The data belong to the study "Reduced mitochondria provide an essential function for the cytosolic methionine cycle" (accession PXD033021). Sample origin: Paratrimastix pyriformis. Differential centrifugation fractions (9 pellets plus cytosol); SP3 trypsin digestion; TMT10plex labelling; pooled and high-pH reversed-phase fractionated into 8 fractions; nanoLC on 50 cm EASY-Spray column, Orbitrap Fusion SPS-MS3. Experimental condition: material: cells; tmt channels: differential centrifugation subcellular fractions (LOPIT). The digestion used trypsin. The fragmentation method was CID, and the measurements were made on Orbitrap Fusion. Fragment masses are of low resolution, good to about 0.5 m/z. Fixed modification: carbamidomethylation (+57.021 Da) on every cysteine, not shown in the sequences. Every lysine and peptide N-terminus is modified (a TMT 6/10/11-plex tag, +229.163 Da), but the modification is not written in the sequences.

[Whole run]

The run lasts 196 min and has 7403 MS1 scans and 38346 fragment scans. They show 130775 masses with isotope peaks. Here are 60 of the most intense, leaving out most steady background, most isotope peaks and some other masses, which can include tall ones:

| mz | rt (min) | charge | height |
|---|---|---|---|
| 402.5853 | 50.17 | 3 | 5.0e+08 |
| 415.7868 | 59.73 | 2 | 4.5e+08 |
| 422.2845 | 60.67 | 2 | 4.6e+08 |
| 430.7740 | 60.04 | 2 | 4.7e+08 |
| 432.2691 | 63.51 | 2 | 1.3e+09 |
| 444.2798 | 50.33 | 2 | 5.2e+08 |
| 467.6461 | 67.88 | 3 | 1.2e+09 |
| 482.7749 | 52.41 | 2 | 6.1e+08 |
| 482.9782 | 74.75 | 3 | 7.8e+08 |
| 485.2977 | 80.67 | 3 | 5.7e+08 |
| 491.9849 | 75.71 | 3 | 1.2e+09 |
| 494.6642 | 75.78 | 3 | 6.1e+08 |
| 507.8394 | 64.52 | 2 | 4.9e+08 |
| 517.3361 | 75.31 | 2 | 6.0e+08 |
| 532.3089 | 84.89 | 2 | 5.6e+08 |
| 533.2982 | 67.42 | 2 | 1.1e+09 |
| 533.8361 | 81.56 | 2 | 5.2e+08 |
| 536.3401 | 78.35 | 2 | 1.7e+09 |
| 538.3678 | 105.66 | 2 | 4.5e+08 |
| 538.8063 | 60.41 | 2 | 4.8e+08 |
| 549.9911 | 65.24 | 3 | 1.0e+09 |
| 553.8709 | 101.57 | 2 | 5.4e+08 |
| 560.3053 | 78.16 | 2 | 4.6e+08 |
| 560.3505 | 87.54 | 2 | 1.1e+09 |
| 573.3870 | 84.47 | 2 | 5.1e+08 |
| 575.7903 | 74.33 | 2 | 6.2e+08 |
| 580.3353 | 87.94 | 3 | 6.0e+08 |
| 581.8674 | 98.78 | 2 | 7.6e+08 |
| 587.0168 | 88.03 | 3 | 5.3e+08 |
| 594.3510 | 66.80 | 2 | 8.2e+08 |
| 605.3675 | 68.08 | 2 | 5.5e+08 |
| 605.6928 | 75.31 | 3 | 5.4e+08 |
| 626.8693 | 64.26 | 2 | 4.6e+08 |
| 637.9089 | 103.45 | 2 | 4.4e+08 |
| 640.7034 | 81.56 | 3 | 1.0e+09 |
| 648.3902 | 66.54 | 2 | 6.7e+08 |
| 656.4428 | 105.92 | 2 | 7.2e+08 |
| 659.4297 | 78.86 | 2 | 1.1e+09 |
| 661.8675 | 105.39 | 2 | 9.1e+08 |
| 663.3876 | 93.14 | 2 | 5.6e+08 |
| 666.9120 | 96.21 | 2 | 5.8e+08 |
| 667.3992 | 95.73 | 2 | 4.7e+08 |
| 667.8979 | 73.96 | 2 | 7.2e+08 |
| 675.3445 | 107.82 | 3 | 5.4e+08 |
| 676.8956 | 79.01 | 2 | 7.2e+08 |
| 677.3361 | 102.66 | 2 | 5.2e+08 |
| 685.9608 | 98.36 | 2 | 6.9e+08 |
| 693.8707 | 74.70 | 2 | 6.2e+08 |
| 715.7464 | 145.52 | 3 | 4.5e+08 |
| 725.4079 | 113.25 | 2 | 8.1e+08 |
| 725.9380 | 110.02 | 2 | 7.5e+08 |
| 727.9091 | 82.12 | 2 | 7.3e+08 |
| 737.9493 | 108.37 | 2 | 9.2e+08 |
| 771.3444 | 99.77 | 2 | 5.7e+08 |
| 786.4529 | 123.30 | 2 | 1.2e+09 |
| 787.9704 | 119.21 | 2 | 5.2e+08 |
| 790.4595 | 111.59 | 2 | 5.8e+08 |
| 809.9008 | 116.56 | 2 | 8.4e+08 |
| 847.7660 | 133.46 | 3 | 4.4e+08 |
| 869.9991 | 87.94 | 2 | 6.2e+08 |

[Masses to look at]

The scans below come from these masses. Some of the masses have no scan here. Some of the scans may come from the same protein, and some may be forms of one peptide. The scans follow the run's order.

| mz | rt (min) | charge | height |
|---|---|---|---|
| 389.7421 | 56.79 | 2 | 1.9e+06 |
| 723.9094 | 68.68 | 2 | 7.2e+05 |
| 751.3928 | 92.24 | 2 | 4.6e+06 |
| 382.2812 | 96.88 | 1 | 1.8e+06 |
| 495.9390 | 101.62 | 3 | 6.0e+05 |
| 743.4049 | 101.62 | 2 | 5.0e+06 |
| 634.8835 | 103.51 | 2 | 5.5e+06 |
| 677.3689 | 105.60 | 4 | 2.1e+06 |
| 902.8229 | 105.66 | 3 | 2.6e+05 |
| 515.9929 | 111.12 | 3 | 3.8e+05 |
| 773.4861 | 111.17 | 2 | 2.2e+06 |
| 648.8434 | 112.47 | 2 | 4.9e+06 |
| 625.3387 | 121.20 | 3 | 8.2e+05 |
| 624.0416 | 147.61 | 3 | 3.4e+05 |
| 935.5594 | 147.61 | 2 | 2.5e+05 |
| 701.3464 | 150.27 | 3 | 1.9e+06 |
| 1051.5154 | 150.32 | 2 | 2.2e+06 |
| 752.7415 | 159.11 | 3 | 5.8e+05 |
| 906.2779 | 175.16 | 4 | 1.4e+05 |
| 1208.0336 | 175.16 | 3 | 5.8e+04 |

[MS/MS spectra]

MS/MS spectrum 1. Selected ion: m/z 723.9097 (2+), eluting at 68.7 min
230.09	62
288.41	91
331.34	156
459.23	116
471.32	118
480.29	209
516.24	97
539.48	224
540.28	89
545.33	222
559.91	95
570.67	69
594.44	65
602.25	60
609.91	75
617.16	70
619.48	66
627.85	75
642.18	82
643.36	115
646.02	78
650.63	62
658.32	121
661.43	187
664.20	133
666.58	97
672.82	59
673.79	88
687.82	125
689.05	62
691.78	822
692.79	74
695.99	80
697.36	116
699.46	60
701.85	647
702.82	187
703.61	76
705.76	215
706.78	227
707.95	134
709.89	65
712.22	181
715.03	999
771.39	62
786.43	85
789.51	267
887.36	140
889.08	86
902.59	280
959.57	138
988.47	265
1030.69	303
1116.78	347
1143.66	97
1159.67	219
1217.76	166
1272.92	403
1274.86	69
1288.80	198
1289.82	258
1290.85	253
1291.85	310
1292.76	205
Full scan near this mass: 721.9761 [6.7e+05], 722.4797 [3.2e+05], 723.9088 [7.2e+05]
Best hit: TQTTQLGALER [99%]
From: FkbM family methyltransferase (PAPYR_2635, A0ABQ8UPR8)
Ion assignments:
230.09	62	unassigned
288.41	91	unassigned
331.34	156	b1
459.23	116	b2
471.32	118	y4-NH3
480.29	209	unassigned
516.24	97	unassigned
539.48	224	unassigned
540.28	89	unassigned
545.33	222	y5
559.91	95	unassigned
570.67	69	unassigned
594.44	65	unassigned
602.25	60	unassigned
609.91	75	unassigned
617.16	70	unassigned
619.48	66	unassigned
627.85	75	unassigned
642.18	82	unassigned
643.36	115	b4-H2O
646.02	78	unassigned
650.63	62	unassigned
658.32	121	y6
661.43	187	b4
664.20	133	unassigned
666.58	97	unassigned
672.82	59	unassigned
673.79	88	unassigned
687.82	125	unassigned
689.05	62	unassigned
691.78	822	unassigned
692.79	74	unassigned
695.99	80	unassigned
697.36	116	unassigned
699.46	60	unassigned
701.85	647	unassigned
702.82	187	unassigned
703.61	76	unassigned
705.76	215	unassigned
706.78	227	unassigned
707.95	134	unassigned
709.89	65	unassigned
712.22	181	unassigned
715.03	999	parent-H2O++
771.39	62	b5-H2O
786.43	85	y7
789.51	267	b5
887.36	140	unassigned
889.08	86	unassigned
902.59	280	b6
959.57	138	b7
988.47	265	y9
1030.69	303	b8
1116.78	347	y10
1143.66	97	b9
1159.67	219	unassigned
1217.76	166	unassigned
1272.92	403	b10
1274.86	69	unassigned
1288.80	198	unassigned
1289.82	258	unassigned
1290.85	253	unassigned
1291.85	310	unassigned
1292.76	205	unassigned

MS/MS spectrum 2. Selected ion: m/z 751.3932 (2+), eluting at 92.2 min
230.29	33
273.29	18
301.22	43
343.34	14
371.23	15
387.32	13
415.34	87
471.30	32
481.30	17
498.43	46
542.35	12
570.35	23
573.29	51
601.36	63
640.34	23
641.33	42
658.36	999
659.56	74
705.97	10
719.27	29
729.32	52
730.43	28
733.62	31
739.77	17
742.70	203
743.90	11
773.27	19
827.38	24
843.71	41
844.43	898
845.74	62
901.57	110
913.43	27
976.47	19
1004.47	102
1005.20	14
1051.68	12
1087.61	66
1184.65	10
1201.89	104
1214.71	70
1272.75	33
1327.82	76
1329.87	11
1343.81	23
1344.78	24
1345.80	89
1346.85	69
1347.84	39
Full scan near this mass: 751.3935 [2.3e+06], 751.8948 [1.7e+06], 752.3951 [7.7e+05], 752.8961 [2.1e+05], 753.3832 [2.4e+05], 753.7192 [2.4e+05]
Best hit: ANWGADCPIIR [99%]
From: SET domain-containing protein (PAPYR_6478, A0ABQ8UF85)
Ion assignments:
230.29	33	unassigned
273.29	18	a1
301.22	43	b1
343.34	14	unassigned
371.23	15	unassigned
387.32	13	a2
415.34	87	b2
471.30	32	unassigned
481.30	17	unassigned
498.43	46	y4
542.35	12	unassigned
570.35	23	unassigned
573.29	51	a3
601.36	63	b3
640.34	23	b4-H2O
641.33	42	unassigned
658.36	999	y5 or b4
659.56	74	unassigned
705.97	10	unassigned
719.27	29	unassigned
729.32	52	b5
730.43	28	b5 iso1
733.62	31	unassigned
739.77	17	unassigned
742.70	203	parent-H2O++
743.90	11	unassigned
773.27	19	unassigned
827.38	24	unassigned
843.71	41	unassigned
844.43	898	y7
845.74	62	unassigned
901.57	110	y8
913.43	27	unassigned
976.47	19	unassigned
1004.47	102	b7
1005.20	14	unassigned
1051.68	12	unassigned
1087.61	66	y9
1184.65	10	unassigned
1201.89	104	unassigned
1214.71	70	b9
1272.75	33	unassigned
1327.82	76	b10
1329.87	11	unassigned
1343.81	23	unassigned
1344.78	24	unassigned
1345.80	89	unassigned
1346.85	69	unassigned
1347.84	39	unassigned

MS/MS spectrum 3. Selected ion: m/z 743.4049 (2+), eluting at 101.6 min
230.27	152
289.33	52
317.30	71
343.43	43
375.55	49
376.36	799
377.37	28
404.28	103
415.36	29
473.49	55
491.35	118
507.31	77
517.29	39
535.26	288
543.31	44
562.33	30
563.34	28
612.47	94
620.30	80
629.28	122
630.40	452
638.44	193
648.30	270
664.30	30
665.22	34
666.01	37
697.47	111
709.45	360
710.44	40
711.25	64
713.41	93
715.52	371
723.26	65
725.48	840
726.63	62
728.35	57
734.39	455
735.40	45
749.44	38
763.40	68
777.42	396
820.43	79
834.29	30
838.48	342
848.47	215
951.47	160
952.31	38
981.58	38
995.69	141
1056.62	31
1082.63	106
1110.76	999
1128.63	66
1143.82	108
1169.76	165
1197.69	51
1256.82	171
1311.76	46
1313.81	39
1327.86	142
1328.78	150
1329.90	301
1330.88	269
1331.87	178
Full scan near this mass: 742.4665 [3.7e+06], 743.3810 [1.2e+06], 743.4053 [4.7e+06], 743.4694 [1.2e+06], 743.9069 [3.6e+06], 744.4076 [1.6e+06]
Best hit: SSMIEAFDK [99%]
From: SET domain-containing protein (PAPYR_6478, A0ABQ8UF85)
Ion assignments:
230.27	152	unassigned
289.33	52	a1
317.30	71	b1
343.43	43	unassigned
375.55	49	unassigned
376.36	799	y1
377.37	28	y1 iso1
404.28	103	b2
415.36	29	unassigned
473.49	55	unassigned
491.35	118	y2
507.31	77	a3
517.29	39	b3-H2O
535.26	288	b3
543.31	44	unassigned
562.33	30	unassigned
563.34	28	unassigned
612.47	94	unassigned
620.30	80	y3-H2O
629.28	122	unassigned
630.40	452	b4-H2O
638.44	193	y3
648.30	270	b4
664.30	30	unassigned
665.22	34	unassigned
666.01	37	unassigned
697.47	111	unassigned
709.45	360	y4
710.44	40	y4 iso1
711.25	64	unassigned
713.41	93	unassigned
715.52	371	unassigned
723.26	65	unassigned
725.48	840	unassigned
726.63	62	unassigned
728.35	57	unassigned
734.39	455	parent-H2O++
735.40	45	unassigned
749.44	38	a5
763.40	68	unassigned
777.42	396	b5
820.43	79	unassigned
834.29	30	unassigned
838.48	342	y5
848.47	215	b6
951.47	160	y6
952.31	38	y6 iso1
981.58	38	unassigned
995.69	141	b7
1056.62	31	unassigned
1082.63	106	y7
1110.76	999	b8
1128.63	66	unassigned
1143.82	108	unassigned
1169.76	165	y8
1197.69	51	unassigned
1256.82	171	unassigned
1311.76	46	unassigned
1313.81	39	unassigned
1327.86	142	unassigned
1328.78	150	unassigned
1329.90	301	unassigned
1330.88	269	unassigned
1331.87	178	unassigned

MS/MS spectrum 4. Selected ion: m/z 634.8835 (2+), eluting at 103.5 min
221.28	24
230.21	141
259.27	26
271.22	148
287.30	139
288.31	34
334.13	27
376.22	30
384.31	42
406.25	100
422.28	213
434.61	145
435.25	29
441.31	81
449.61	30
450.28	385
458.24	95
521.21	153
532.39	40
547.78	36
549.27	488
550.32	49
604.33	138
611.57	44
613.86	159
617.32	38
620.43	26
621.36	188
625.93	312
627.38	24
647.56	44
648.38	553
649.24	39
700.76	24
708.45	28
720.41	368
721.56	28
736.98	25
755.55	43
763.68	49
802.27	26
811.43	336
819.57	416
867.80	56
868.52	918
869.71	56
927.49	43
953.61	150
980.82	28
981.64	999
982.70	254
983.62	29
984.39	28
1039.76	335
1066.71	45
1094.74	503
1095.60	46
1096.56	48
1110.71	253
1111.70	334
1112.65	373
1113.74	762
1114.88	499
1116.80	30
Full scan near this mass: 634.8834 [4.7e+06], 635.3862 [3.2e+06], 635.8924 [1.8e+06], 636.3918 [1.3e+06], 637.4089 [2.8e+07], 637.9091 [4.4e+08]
Best hit: GYVVYGIIR [99%]
From: GDP-mannose 4,6-dehydratase (PAPYR_3351, A0ABQ8US38)
Ion assignments:
221.28	24	unassigned
230.21	141	unassigned
259.27	26	a1
271.22	148	y2-NH3
287.30	139	b1
288.31	34	unassigned
334.13	27	unassigned
376.22	30	unassigned
384.31	42	y3-NH3
406.25	100	unassigned
422.28	213	a2
434.61	145	unassigned
435.25	29	unassigned
441.31	81	y4-NH3
449.61	30	unassigned
450.28	385	b2
458.24	95	y4
521.21	153	a3
532.39	40	unassigned
547.78	36	unassigned
549.27	488	b3
550.32	49	b3 iso1
604.33	138	y5-NH3
611.57	44	unassigned
613.86	159	unassigned
617.32	38	unassigned
620.43	26	a4
621.36	188	y5
625.93	312	parent-H2O++
627.38	24	unassigned
647.56	44	unassigned
648.38	553	b4
649.24	39	b4 iso1
700.76	24	unassigned
708.45	28	unassigned
720.41	368	y6
721.56	28	y6 iso1
736.98	25	unassigned
755.55	43	unassigned
763.68	49	unassigned
802.27	26	unassigned
811.43	336	b5
819.57	416	y7
867.80	56	unassigned
868.52	918	b6
869.71	56	b6 iso1
927.49	43	unassigned
953.61	150	a7
980.82	28	unassigned
981.64	999	b7
982.70	254	unassigned
983.62	29	unassigned
984.39	28	unassigned
1039.76	335	unassigned
1066.71	45	a8
1094.74	503	b8
1095.60	46	b8 iso1
1096.56	48	unassigned
1110.71	253	unassigned
1111.70	334	unassigned
1112.65	373	unassigned
1113.74	762	unassigned
1114.88	499	unassigned
1116.80	30	unassigned

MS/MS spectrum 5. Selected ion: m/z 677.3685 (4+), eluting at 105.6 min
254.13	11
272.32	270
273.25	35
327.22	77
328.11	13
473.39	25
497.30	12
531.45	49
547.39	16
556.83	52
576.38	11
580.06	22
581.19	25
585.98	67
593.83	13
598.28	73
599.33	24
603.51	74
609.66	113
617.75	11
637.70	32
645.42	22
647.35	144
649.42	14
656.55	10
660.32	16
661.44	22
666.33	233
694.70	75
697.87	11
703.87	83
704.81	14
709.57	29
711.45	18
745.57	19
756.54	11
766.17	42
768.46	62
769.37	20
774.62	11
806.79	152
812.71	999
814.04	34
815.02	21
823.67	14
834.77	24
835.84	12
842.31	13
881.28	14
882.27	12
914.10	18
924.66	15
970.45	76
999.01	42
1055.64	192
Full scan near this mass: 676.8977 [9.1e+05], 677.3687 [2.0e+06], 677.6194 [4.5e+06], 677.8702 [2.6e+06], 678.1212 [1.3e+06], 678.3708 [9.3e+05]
Best hit: QDLPGALHVEQIHSALGLPNDPR [99%]
From: ADP-ribosylation factor 1 (PAPYR_5958, A0ABQ8UJ82)
Ion assignments:
254.13	11	unassigned
272.32	270	y2
273.25	35	unassigned
327.22	77	unassigned
328.11	13	unassigned
473.39	25	b2
497.30	12	unassigned
531.45	49	b8++
547.39	16	unassigned
556.83	52	unassigned
576.38	11	unassigned
580.06	22	unassigned
581.19	25	unassigned
585.98	67	unassigned
593.83	13	unassigned
598.28	73	y5
599.33	24	y5 iso1
603.51	74	unassigned
609.66	113	b15+++
617.75	11	unassigned
637.70	32	unassigned
645.42	22	unassigned
647.35	144	b16+++
649.42	14	unassigned
656.55	10	unassigned
660.32	16	unassigned
661.44	22	unassigned
666.33	233	b4-NH3 or b17+++
694.70	75	unassigned
697.87	11	unassigned
703.87	83	b18+++
704.81	14	unassigned
709.57	29	unassigned
711.45	18	unassigned
745.57	19	unassigned
756.54	11	unassigned
766.17	42	b12++
768.46	62	y7
769.37	20	y7 iso1
774.62	11	unassigned
806.79	152	b21-H2O+++ or b21-NH3+++
812.71	999	b21+++
814.04	34	unassigned
815.02	21	unassigned
823.67	14	unassigned
834.77	24	b13++
835.84	12	unassigned
842.31	13	unassigned
881.28	14	unassigned
882.27	12	unassigned
914.10	18	unassigned
924.66	15	unassigned
970.45	76	unassigned
999.01	42	unassigned
1055.64	192	unassigned

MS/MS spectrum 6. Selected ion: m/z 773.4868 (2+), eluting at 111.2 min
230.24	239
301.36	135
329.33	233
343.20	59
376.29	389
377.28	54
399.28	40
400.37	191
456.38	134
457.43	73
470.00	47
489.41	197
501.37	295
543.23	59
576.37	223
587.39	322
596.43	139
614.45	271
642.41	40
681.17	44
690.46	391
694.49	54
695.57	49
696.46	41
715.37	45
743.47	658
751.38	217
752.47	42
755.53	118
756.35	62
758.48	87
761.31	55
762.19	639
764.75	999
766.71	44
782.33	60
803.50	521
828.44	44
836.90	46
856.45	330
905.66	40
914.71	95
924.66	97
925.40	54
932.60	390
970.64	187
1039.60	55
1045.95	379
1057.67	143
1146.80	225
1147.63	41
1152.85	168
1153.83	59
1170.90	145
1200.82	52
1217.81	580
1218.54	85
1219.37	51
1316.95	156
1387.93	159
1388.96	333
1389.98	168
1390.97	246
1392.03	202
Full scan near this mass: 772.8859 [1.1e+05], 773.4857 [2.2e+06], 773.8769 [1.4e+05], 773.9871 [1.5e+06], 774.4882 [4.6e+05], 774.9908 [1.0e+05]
Best hit: VATLELNSLK [99%]
From: Viral life cyclerelated protein (PAPYR_4930, A0ABQ8UIS8)
Ion assignments:
230.24	239	unassigned
301.36	135	a1
329.33	233	b1
343.20	59	unassigned
376.29	389	y1
377.28	54	y1 iso1
399.28	40	unassigned
400.37	191	b2
456.38	134	unassigned
457.43	73	unassigned
470.00	47	unassigned
489.41	197	y2
501.37	295	b3
543.23	59	unassigned
576.37	223	y3
587.39	322	unassigned
596.43	139	b4-H2O
614.45	271	b4
642.41	40	unassigned
681.17	44	unassigned
690.46	391	y4
694.49	54	unassigned
695.57	49	unassigned
696.46	41	unassigned
715.37	45	unassigned
743.47	658	b5
751.38	217	unassigned
752.47	42	unassigned
755.53	118	unassigned
756.35	62	unassigned
758.48	87	unassigned
761.31	55	unassigned
762.19	639	unassigned
764.75	999	parent-H2O++
766.71	44	unassigned
782.33	60	unassigned
803.50	521	y5
828.44	44	unassigned
836.90	46	unassigned
856.45	330	b6
905.66	40	unassigned
914.71	95	unassigned
924.66	97	unassigned
925.40	54	unassigned
932.60	390	y6
970.64	187	b7
1039.60	55	b8-H2O
1045.95	379	unassigned
1057.67	143	b8
1146.80	225	y8
1147.63	41	y8 iso1
1152.85	168	b9-H2O
1153.83	59	unassigned
1170.90	145	unassigned
1200.82	52	y9-NH3
1217.81	580	y9
1218.54	85	unassigned
1219.37	51	unassigned
1316.95	156	unassigned
1387.93	159	unassigned
1388.96	333	unassigned
1389.98	168	unassigned
1390.97	246	unassigned
1392.03	202	unassigned

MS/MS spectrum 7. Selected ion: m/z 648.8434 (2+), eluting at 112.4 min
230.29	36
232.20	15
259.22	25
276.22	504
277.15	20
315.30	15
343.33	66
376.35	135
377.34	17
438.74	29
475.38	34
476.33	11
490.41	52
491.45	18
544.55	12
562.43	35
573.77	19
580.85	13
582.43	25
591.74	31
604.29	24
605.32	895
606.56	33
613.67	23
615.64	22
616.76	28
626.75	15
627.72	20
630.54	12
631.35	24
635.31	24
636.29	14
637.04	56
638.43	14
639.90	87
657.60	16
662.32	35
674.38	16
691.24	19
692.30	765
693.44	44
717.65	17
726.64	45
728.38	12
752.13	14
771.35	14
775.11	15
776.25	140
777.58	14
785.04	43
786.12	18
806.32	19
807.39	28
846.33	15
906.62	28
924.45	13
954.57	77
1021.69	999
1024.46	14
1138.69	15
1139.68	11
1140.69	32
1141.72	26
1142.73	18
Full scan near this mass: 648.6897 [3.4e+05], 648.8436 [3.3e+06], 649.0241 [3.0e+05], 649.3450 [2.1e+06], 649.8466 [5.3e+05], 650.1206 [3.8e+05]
Best hit: IFDGPFDTR [99%]
From: SET domain-containing protein (PAPYR_6478, A0ABQ8UF85)
Ion assignments:
230.29	36	unassigned
232.20	15	unassigned
259.22	25	y2-NH3
276.22	504	y2
277.15	20	unassigned
315.30	15	unassigned
343.33	66	b1
376.35	135	unassigned
377.34	17	unassigned
438.74	29	unassigned
475.38	34	unassigned
476.33	11	unassigned
490.41	52	b2
491.45	18	b2 iso1
544.55	12	unassigned
562.43	35	unassigned
573.77	19	unassigned
580.85	13	unassigned
582.43	25	unassigned
591.74	31	unassigned
604.29	24	unassigned
605.32	895	b3
606.56	33	unassigned
613.67	23	unassigned
615.64	22	unassigned
616.76	28	unassigned
626.75	15	unassigned
627.72	20	unassigned
630.54	12	unassigned
631.35	24	unassigned
635.31	24	y5
636.29	14	unassigned
637.04	56	unassigned
638.43	14	unassigned
639.90	87	parent-H2O++
657.60	16	unassigned
662.32	35	b4
674.38	16	unassigned
691.24	19	unassigned
692.30	765	y6
693.44	44	y6 iso1
717.65	17	unassigned
726.64	45	unassigned
728.38	12	unassigned
752.13	14	unassigned
771.35	14	unassigned
775.11	15	unassigned
776.25	140	unassigned
777.58	14	unassigned
785.04	43	unassigned
786.12	18	unassigned
806.32	19	unassigned
807.39	28	y7
846.33	15	unassigned
906.62	28	b6
924.45	13	unassigned
954.57	77	y8
1021.69	999	b7
1024.46	14	unassigned
1138.69	15	unassigned
1139.68	11	unassigned
1140.69	32	unassigned
1141.72	26	unassigned
1142.73	18	unassigned

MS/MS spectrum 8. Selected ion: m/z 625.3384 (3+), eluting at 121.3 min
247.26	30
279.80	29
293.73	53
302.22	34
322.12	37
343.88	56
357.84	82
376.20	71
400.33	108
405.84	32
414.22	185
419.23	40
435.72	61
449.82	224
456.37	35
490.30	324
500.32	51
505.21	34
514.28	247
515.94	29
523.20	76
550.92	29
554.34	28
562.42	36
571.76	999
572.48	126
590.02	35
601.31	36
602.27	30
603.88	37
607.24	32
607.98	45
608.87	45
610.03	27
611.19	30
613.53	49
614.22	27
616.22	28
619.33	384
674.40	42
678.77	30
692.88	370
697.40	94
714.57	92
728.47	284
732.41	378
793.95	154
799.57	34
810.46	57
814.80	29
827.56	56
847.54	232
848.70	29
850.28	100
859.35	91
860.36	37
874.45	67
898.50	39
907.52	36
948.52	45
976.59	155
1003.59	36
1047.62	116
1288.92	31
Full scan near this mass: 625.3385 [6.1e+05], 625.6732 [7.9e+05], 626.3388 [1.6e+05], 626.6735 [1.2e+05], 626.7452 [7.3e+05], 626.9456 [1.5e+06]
Best hit: RAEGALAEDLEAMLR [99%]
From: SET domain-containing protein (PAPYR_6478, A0ABQ8UF85)
Ion assignments:
247.26	30	unassigned
279.80	29	unassigned
293.73	53	unassigned
302.22	34	unassigned
322.12	37	unassigned
343.88	56	unassigned
357.84	82	b5++
376.20	71	unassigned
400.33	108	unassigned
405.84	32	unassigned
414.22	185	b6++
419.23	40	y3
435.72	61	unassigned
449.82	224	b7++
456.37	35	unassigned
490.30	324	y4
500.32	51	unassigned
505.21	34	unassigned
514.28	247	b8++
515.94	29	unassigned
523.20	76	unassigned
550.92	29	unassigned
554.34	28	unassigned
562.42	36	unassigned
571.76	999	b9++
572.48	126	unassigned
590.02	35	unassigned
601.31	36	y5-H2O
602.27	30	unassigned
603.88	37	unassigned
607.24	32	unassigned
607.98	45	unassigned
608.87	45	unassigned
610.03	27	unassigned
611.19	30	unassigned
613.53	49	unassigned
614.22	27	unassigned
616.22	28	unassigned
619.33	384	y5
674.40	42	unassigned
678.77	30	unassigned
692.88	370	b11++
697.40	94	b5-NH3
714.57	92	b5
728.47	284	b12++
732.41	378	y6
793.95	154	b13++
799.57	34	unassigned
810.46	57	unassigned
814.80	29	unassigned
827.56	56	b6
847.54	232	y7
848.70	29	y7 iso1
850.28	100	b14++
859.35	91	unassigned
860.36	37	unassigned
874.45	67	unassigned
898.50	39	b7
907.52	36	unassigned
948.52	45	unassigned
976.59	155	y8
1003.59	36	unassigned
1047.62	116	y9
1288.92	31	y12

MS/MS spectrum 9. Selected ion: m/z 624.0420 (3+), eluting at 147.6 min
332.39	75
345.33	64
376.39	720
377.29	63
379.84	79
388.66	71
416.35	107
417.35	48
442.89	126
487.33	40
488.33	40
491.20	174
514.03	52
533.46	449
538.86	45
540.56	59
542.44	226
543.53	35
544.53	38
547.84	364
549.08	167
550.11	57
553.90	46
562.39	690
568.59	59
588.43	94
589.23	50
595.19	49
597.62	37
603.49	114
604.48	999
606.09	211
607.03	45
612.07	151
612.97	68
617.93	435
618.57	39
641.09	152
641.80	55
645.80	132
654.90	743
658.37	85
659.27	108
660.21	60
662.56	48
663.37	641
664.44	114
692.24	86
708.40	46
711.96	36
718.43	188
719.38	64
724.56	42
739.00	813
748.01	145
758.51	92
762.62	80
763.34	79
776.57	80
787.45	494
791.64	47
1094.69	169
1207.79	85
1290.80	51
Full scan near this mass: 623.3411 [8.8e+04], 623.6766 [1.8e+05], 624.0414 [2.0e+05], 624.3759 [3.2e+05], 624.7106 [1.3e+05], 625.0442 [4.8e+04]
Best hit: SILDEPPLLTWK [99%]
From: SET domain-containing protein (PAPYR_6478, A0ABQ8UF85)
Ion assignments:
332.39	75	y3++
345.33	64	unassigned
376.39	720	y1
377.29	63	y1 iso1
379.84	79	unassigned
388.66	71	unassigned
416.35	107	unassigned
417.35	48	unassigned
442.89	126	b6++
487.33	40	unassigned
488.33	40	unassigned
491.20	174	b7++
514.03	52	unassigned
533.46	449	y7-H2O++
538.86	45	b8-H2O++
540.56	59	unassigned
542.44	226	y7++
543.53	35	unassigned
544.53	38	unassigned
547.84	364	b8++
549.08	167	unassigned
550.11	57	unassigned
553.90	46	unassigned
562.39	690	y2
568.59	59	unassigned
588.43	94	unassigned
589.23	50	unassigned
595.19	49	unassigned
597.62	37	unassigned
603.49	114	unassigned
604.48	999	b9++
606.09	211	unassigned
607.03	45	unassigned
612.07	151	unassigned
612.97	68	unassigned
617.93	435	parent-H2O+++
618.57	39	unassigned
641.09	152	unassigned
641.80	55	unassigned
645.80	132	unassigned
654.90	743	b10++
658.37	85	b4
659.27	108	unassigned
660.21	60	unassigned
662.56	48	unassigned
663.37	641	y3
664.44	114	unassigned
692.24	86	unassigned
708.40	46	unassigned
711.96	36	y10-H2O++
718.43	188	unassigned
719.38	64	unassigned
724.56	42	unassigned
739.00	813	b11-H2O++
748.01	145	b11++
758.51	92	y4-H2O
762.62	80	unassigned
763.34	79	unassigned
776.57	80	y4
787.45	494	b5
791.64	47	unassigned
1094.69	169	b8
1207.79	85	b9
1290.80	51	b10-H2O

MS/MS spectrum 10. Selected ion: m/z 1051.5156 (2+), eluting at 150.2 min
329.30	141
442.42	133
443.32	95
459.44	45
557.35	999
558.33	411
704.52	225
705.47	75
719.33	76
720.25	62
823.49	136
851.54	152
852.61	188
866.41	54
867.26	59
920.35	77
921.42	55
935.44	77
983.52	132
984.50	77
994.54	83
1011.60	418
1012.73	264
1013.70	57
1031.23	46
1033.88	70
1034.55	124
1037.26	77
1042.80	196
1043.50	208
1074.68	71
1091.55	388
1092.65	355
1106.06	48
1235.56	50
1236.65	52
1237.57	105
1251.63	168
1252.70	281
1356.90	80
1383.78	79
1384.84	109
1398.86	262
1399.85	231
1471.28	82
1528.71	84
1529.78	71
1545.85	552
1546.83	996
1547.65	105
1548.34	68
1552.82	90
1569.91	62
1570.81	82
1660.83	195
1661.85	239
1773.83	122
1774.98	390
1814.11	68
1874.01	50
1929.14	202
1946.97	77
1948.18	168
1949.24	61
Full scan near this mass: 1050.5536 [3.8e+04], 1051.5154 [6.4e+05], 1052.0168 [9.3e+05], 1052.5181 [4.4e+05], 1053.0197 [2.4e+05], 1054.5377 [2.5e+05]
Best hit: VLDFFCPQFSVNEDR [99%]
From: SET domain-containing protein (PAPYR_6478, A0ABQ8UF85)
Ion assignments:
329.30	141	b1
442.42	133	b2
443.32	95	unassigned
459.44	45	unassigned
557.35	999	b3
558.33	411	b3 iso1
704.52	225	b4
705.47	75	b4 iso1
719.33	76	y6
720.25	62	unassigned
823.49	136	a5
851.54	152	b5
852.61	188	unassigned
866.41	54	y7
867.26	59	unassigned
920.35	77	unassigned
921.42	55	unassigned
935.44	77	unassigned
983.52	132	a6
984.50	77	unassigned
994.54	83	y8
1011.60	418	b6
1012.73	264	b6 iso1
1013.70	57	unassigned
1031.23	46	unassigned
1033.88	70	unassigned
1034.55	124	unassigned
1037.26	77	unassigned
1042.80	196	parent-H2O++
1043.50	208	unassigned
1074.68	71	y9-NH3
1091.55	388	y9
1092.65	355	unassigned
1106.06	48	unassigned
1235.56	50	unassigned
1236.65	52	b8
1237.57	105	unassigned
1251.63	168	y10
1252.70	281	unassigned
1356.90	80	unassigned
1383.78	79	b9
1384.84	109	unassigned
1398.86	262	y11
1399.85	231	y11 iso1
1471.28	82	unassigned
1528.71	84	y12-NH3
1529.78	71	y12-NH3 iso1
1545.85	552	y12
1546.83	996	unassigned
1547.65	105	unassigned
1548.34	68	unassigned
1552.82	90	b11-NH3
1569.91	62	b11
1570.81	82	unassigned
1660.83	195	y13
1661.85	239	y13 iso1
1773.83	122	y14
1774.98	390	unassigned
1814.11	68	unassigned
1874.01	50	unassigned
1929.14	202	unassigned
1946.97	77	unassigned
1948.18	168	unassigned
1949.24	61	unassigned

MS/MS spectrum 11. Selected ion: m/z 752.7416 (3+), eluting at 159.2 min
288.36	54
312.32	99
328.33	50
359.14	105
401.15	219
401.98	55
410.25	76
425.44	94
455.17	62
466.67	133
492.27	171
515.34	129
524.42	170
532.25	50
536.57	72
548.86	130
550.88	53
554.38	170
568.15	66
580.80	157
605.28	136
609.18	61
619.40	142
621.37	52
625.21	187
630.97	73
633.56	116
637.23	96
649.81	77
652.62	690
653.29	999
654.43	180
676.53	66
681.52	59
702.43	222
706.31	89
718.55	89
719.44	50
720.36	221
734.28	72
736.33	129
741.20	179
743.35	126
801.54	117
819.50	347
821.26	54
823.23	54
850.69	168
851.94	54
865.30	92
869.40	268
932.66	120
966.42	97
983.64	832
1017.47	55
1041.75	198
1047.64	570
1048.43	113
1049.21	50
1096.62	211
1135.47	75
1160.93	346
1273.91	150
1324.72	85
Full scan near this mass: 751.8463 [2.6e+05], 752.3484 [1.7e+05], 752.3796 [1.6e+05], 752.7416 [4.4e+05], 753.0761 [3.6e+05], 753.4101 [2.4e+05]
Best hit: EFLTVLDLINDEAELHR [99%]
From: Ras-specific guanine nucleotide-releasing factor 2 (PAPYR_10292, A0ABQ8U6C7)
Ion assignments:
288.36	54	unassigned
312.32	99	y2
328.33	50	unassigned
359.14	105	b1
401.15	219	unassigned
401.98	55	unassigned
410.25	76	unassigned
425.44	94	y3
455.17	62	unassigned
466.67	133	unassigned
492.27	171	y8++
515.34	129	unassigned
524.42	170	unassigned
532.25	50	unassigned
536.57	72	unassigned
548.86	130	y9++
550.88	53	unassigned
554.38	170	y4
568.15	66	unassigned
580.80	157	b8++
605.28	136	y10++
609.18	61	unassigned
619.40	142	b3
621.37	52	unassigned
625.21	187	y5
630.97	73	unassigned
633.56	116	y16+++
637.23	96	b9++
649.81	77	unassigned
652.62	690	unassigned
653.29	999	unassigned
654.43	180	unassigned
676.53	66	unassigned
681.52	59	unassigned
702.43	222	b4-H2O
706.31	89	unassigned
718.55	89	unassigned
719.44	50	unassigned
720.36	221	b4
734.28	72	unassigned
736.33	129	y6-H2O
741.20	179	unassigned
743.35	126	unassigned
801.54	117	b5-H2O
819.50	347	b5 or y14++
821.26	54	unassigned
823.23	54	unassigned
850.69	168	unassigned
851.94	54	b13++
865.30	92	unassigned
869.40	268	y7
932.66	120	b6
966.42	97	unassigned
983.64	832	y8
1017.47	55	unassigned
1041.75	198	b16++
1047.64	570	b7
1048.43	113	unassigned
1049.21	50	unassigned
1096.62	211	y9
1135.47	75	unassigned
1160.93	346	b8
1273.91	150	b9
1324.72	85	y11

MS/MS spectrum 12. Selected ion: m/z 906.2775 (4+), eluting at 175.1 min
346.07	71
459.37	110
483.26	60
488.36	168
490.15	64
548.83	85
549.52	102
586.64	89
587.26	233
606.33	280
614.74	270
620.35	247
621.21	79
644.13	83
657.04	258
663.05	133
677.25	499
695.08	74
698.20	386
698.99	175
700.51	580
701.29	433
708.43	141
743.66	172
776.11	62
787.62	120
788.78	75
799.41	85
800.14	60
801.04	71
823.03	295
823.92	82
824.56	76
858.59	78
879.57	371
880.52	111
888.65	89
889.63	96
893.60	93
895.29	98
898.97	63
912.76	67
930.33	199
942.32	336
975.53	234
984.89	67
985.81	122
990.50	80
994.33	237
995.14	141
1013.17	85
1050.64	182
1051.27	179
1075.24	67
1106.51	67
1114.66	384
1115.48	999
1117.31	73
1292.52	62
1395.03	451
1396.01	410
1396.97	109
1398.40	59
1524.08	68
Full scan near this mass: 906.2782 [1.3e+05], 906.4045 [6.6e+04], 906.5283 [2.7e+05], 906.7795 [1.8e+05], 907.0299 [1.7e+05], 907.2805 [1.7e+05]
Best hit: EKDQLTLESAALTQLQPADAQLVIVSLLR [99%]
From: Viral life cyclerelated protein (PAPYR_4930, A0ABQ8UIS8)
Ion assignments:
346.07	71	unassigned
459.37	110	unassigned
483.26	60	unassigned
488.36	168	y4
490.15	64	unassigned
548.83	85	unassigned
549.52	102	unassigned
586.64	89	unassigned
587.26	233	y5 or b6++
606.33	280	unassigned
614.74	270	unassigned
620.35	247	unassigned
621.21	79	unassigned
644.13	83	b7++
657.04	258	unassigned
663.05	133	unassigned
677.25	499	unassigned
695.08	74	unassigned
698.20	386	y13++
698.99	175	unassigned
700.51	580	y6
701.29	433	unassigned
708.43	141	b8++
743.66	172	unassigned
776.11	62	unassigned
787.62	120	b10++
788.78	75	unassigned
799.41	85	y7
800.14	60	unassigned
801.04	71	unassigned
823.03	295	b11++
823.92	82	unassigned
824.56	76	unassigned
858.59	78	unassigned
879.57	371	b12++
880.52	111	unassigned
888.65	89	unassigned
889.63	96	unassigned
893.60	93	unassigned
895.29	98	unassigned
898.97	63	unassigned
912.76	67	y8
930.33	199	b13++
942.32	336	unassigned
975.53	234	unassigned
984.89	67	unassigned
985.81	122	unassigned
990.50	80	unassigned
994.33	237	b14++
995.14	141	unassigned
1013.17	85	unassigned
1050.64	182	b15++
1051.27	179	unassigned
1075.24	67	unassigned
1106.51	67	unassigned
1114.66	384	b16++
1115.48	999	unassigned
1117.31	73	unassigned
1292.52	62	unassigned
1395.03	451	y13
1396.01	410	y13 iso1
1396.97	109	unassigned
1398.40	59	unassigned
1524.08	68	unassigned

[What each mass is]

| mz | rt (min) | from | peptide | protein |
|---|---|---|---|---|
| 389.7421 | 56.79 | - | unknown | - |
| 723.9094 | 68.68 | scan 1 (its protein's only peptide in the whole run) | TQTTQLGALER | FkbM family methyltransferase (A0ABQ8UPR8) (rests on one peptide) |
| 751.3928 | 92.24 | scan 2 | ANWGADCPIIR | SET domain-containing protein (A0ABQ8UF85) |
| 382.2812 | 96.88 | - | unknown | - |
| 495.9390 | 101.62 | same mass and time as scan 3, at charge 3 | SSMIEAFDK | SET domain-containing protein (A0ABQ8UF85) |
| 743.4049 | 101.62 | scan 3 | SSMIEAFDK | SET domain-containing protein (A0ABQ8UF85) |
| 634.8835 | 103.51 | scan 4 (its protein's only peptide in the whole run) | GYVVYGIIR | GDP-mannose 4,6-dehydratase (A0ABQ8US38) (rests on one peptide) |
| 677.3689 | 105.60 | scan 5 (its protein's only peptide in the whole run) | QDLPGALHVEQIHSALGLPNDPR | ADP-ribosylation factor 1 (A0ABQ8UJ82) (rests on one peptide) |
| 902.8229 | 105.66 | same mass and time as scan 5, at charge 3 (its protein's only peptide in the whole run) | QDLPGALHVEQIHSALGLPNDPR | ADP-ribosylation factor 1 (A0ABQ8UJ82) (rests on one peptide) |
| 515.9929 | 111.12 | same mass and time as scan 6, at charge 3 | VATLELNSLK | Viral life cyclerelated protein (A0ABQ8UIS8) |
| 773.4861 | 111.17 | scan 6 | VATLELNSLK | Viral life cyclerelated protein (A0ABQ8UIS8) |
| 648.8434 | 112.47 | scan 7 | IFDGPFDTR | SET domain-containing protein (A0ABQ8UF85) |
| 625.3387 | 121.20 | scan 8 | RAEGALAEDLEAMLR | SET domain-containing protein (A0ABQ8UF85) |
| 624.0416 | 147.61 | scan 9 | SILDEPPLLTWK | SET domain-containing protein (A0ABQ8UF85) |
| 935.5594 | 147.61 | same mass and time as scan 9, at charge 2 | SILDEPPLLTWK | SET domain-containing protein (A0ABQ8UF85) |
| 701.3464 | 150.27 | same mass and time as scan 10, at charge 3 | VLDFFCPQFSVNEDR | SET domain-containing protein (A0ABQ8UF85) |
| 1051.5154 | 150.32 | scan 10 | VLDFFCPQFSVNEDR | SET domain-containing protein (A0ABQ8UF85) |
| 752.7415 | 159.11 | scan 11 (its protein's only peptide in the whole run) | EFLTVLDLINDEAELHR | Ras-specific guanine nucleotide-releasing factor 2 (A0ABQ8U6C7) (rests on one peptide) |
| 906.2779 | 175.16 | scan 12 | EKDQLTLESAALTQLQPADAQLVIVSLLR | Viral life cyclerelated protein (A0ABQ8UIS8) |
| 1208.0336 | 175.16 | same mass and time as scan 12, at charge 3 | EKDQLTLESAALTQLQPADAQLVIVSLLR | Viral life cyclerelated protein (A0ABQ8UIS8) |

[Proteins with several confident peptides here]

- Scans 2, 3, 7, 8, 9 and 10: 6 peptides of SET domain-containing protein (PAPYR_6478, A0ABQ8UF85). These scans cover residues 24-35, 40-48, 57-71, 418-432, 502-510 and 651-661 of its 681 residues.
- Scans 6 and 12: 2 peptides of Viral life cyclerelated protein (PAPYR_4930, A0ABQ8UIS8). These scans cover residues 725-753 and 922-931 of its 1254 residues.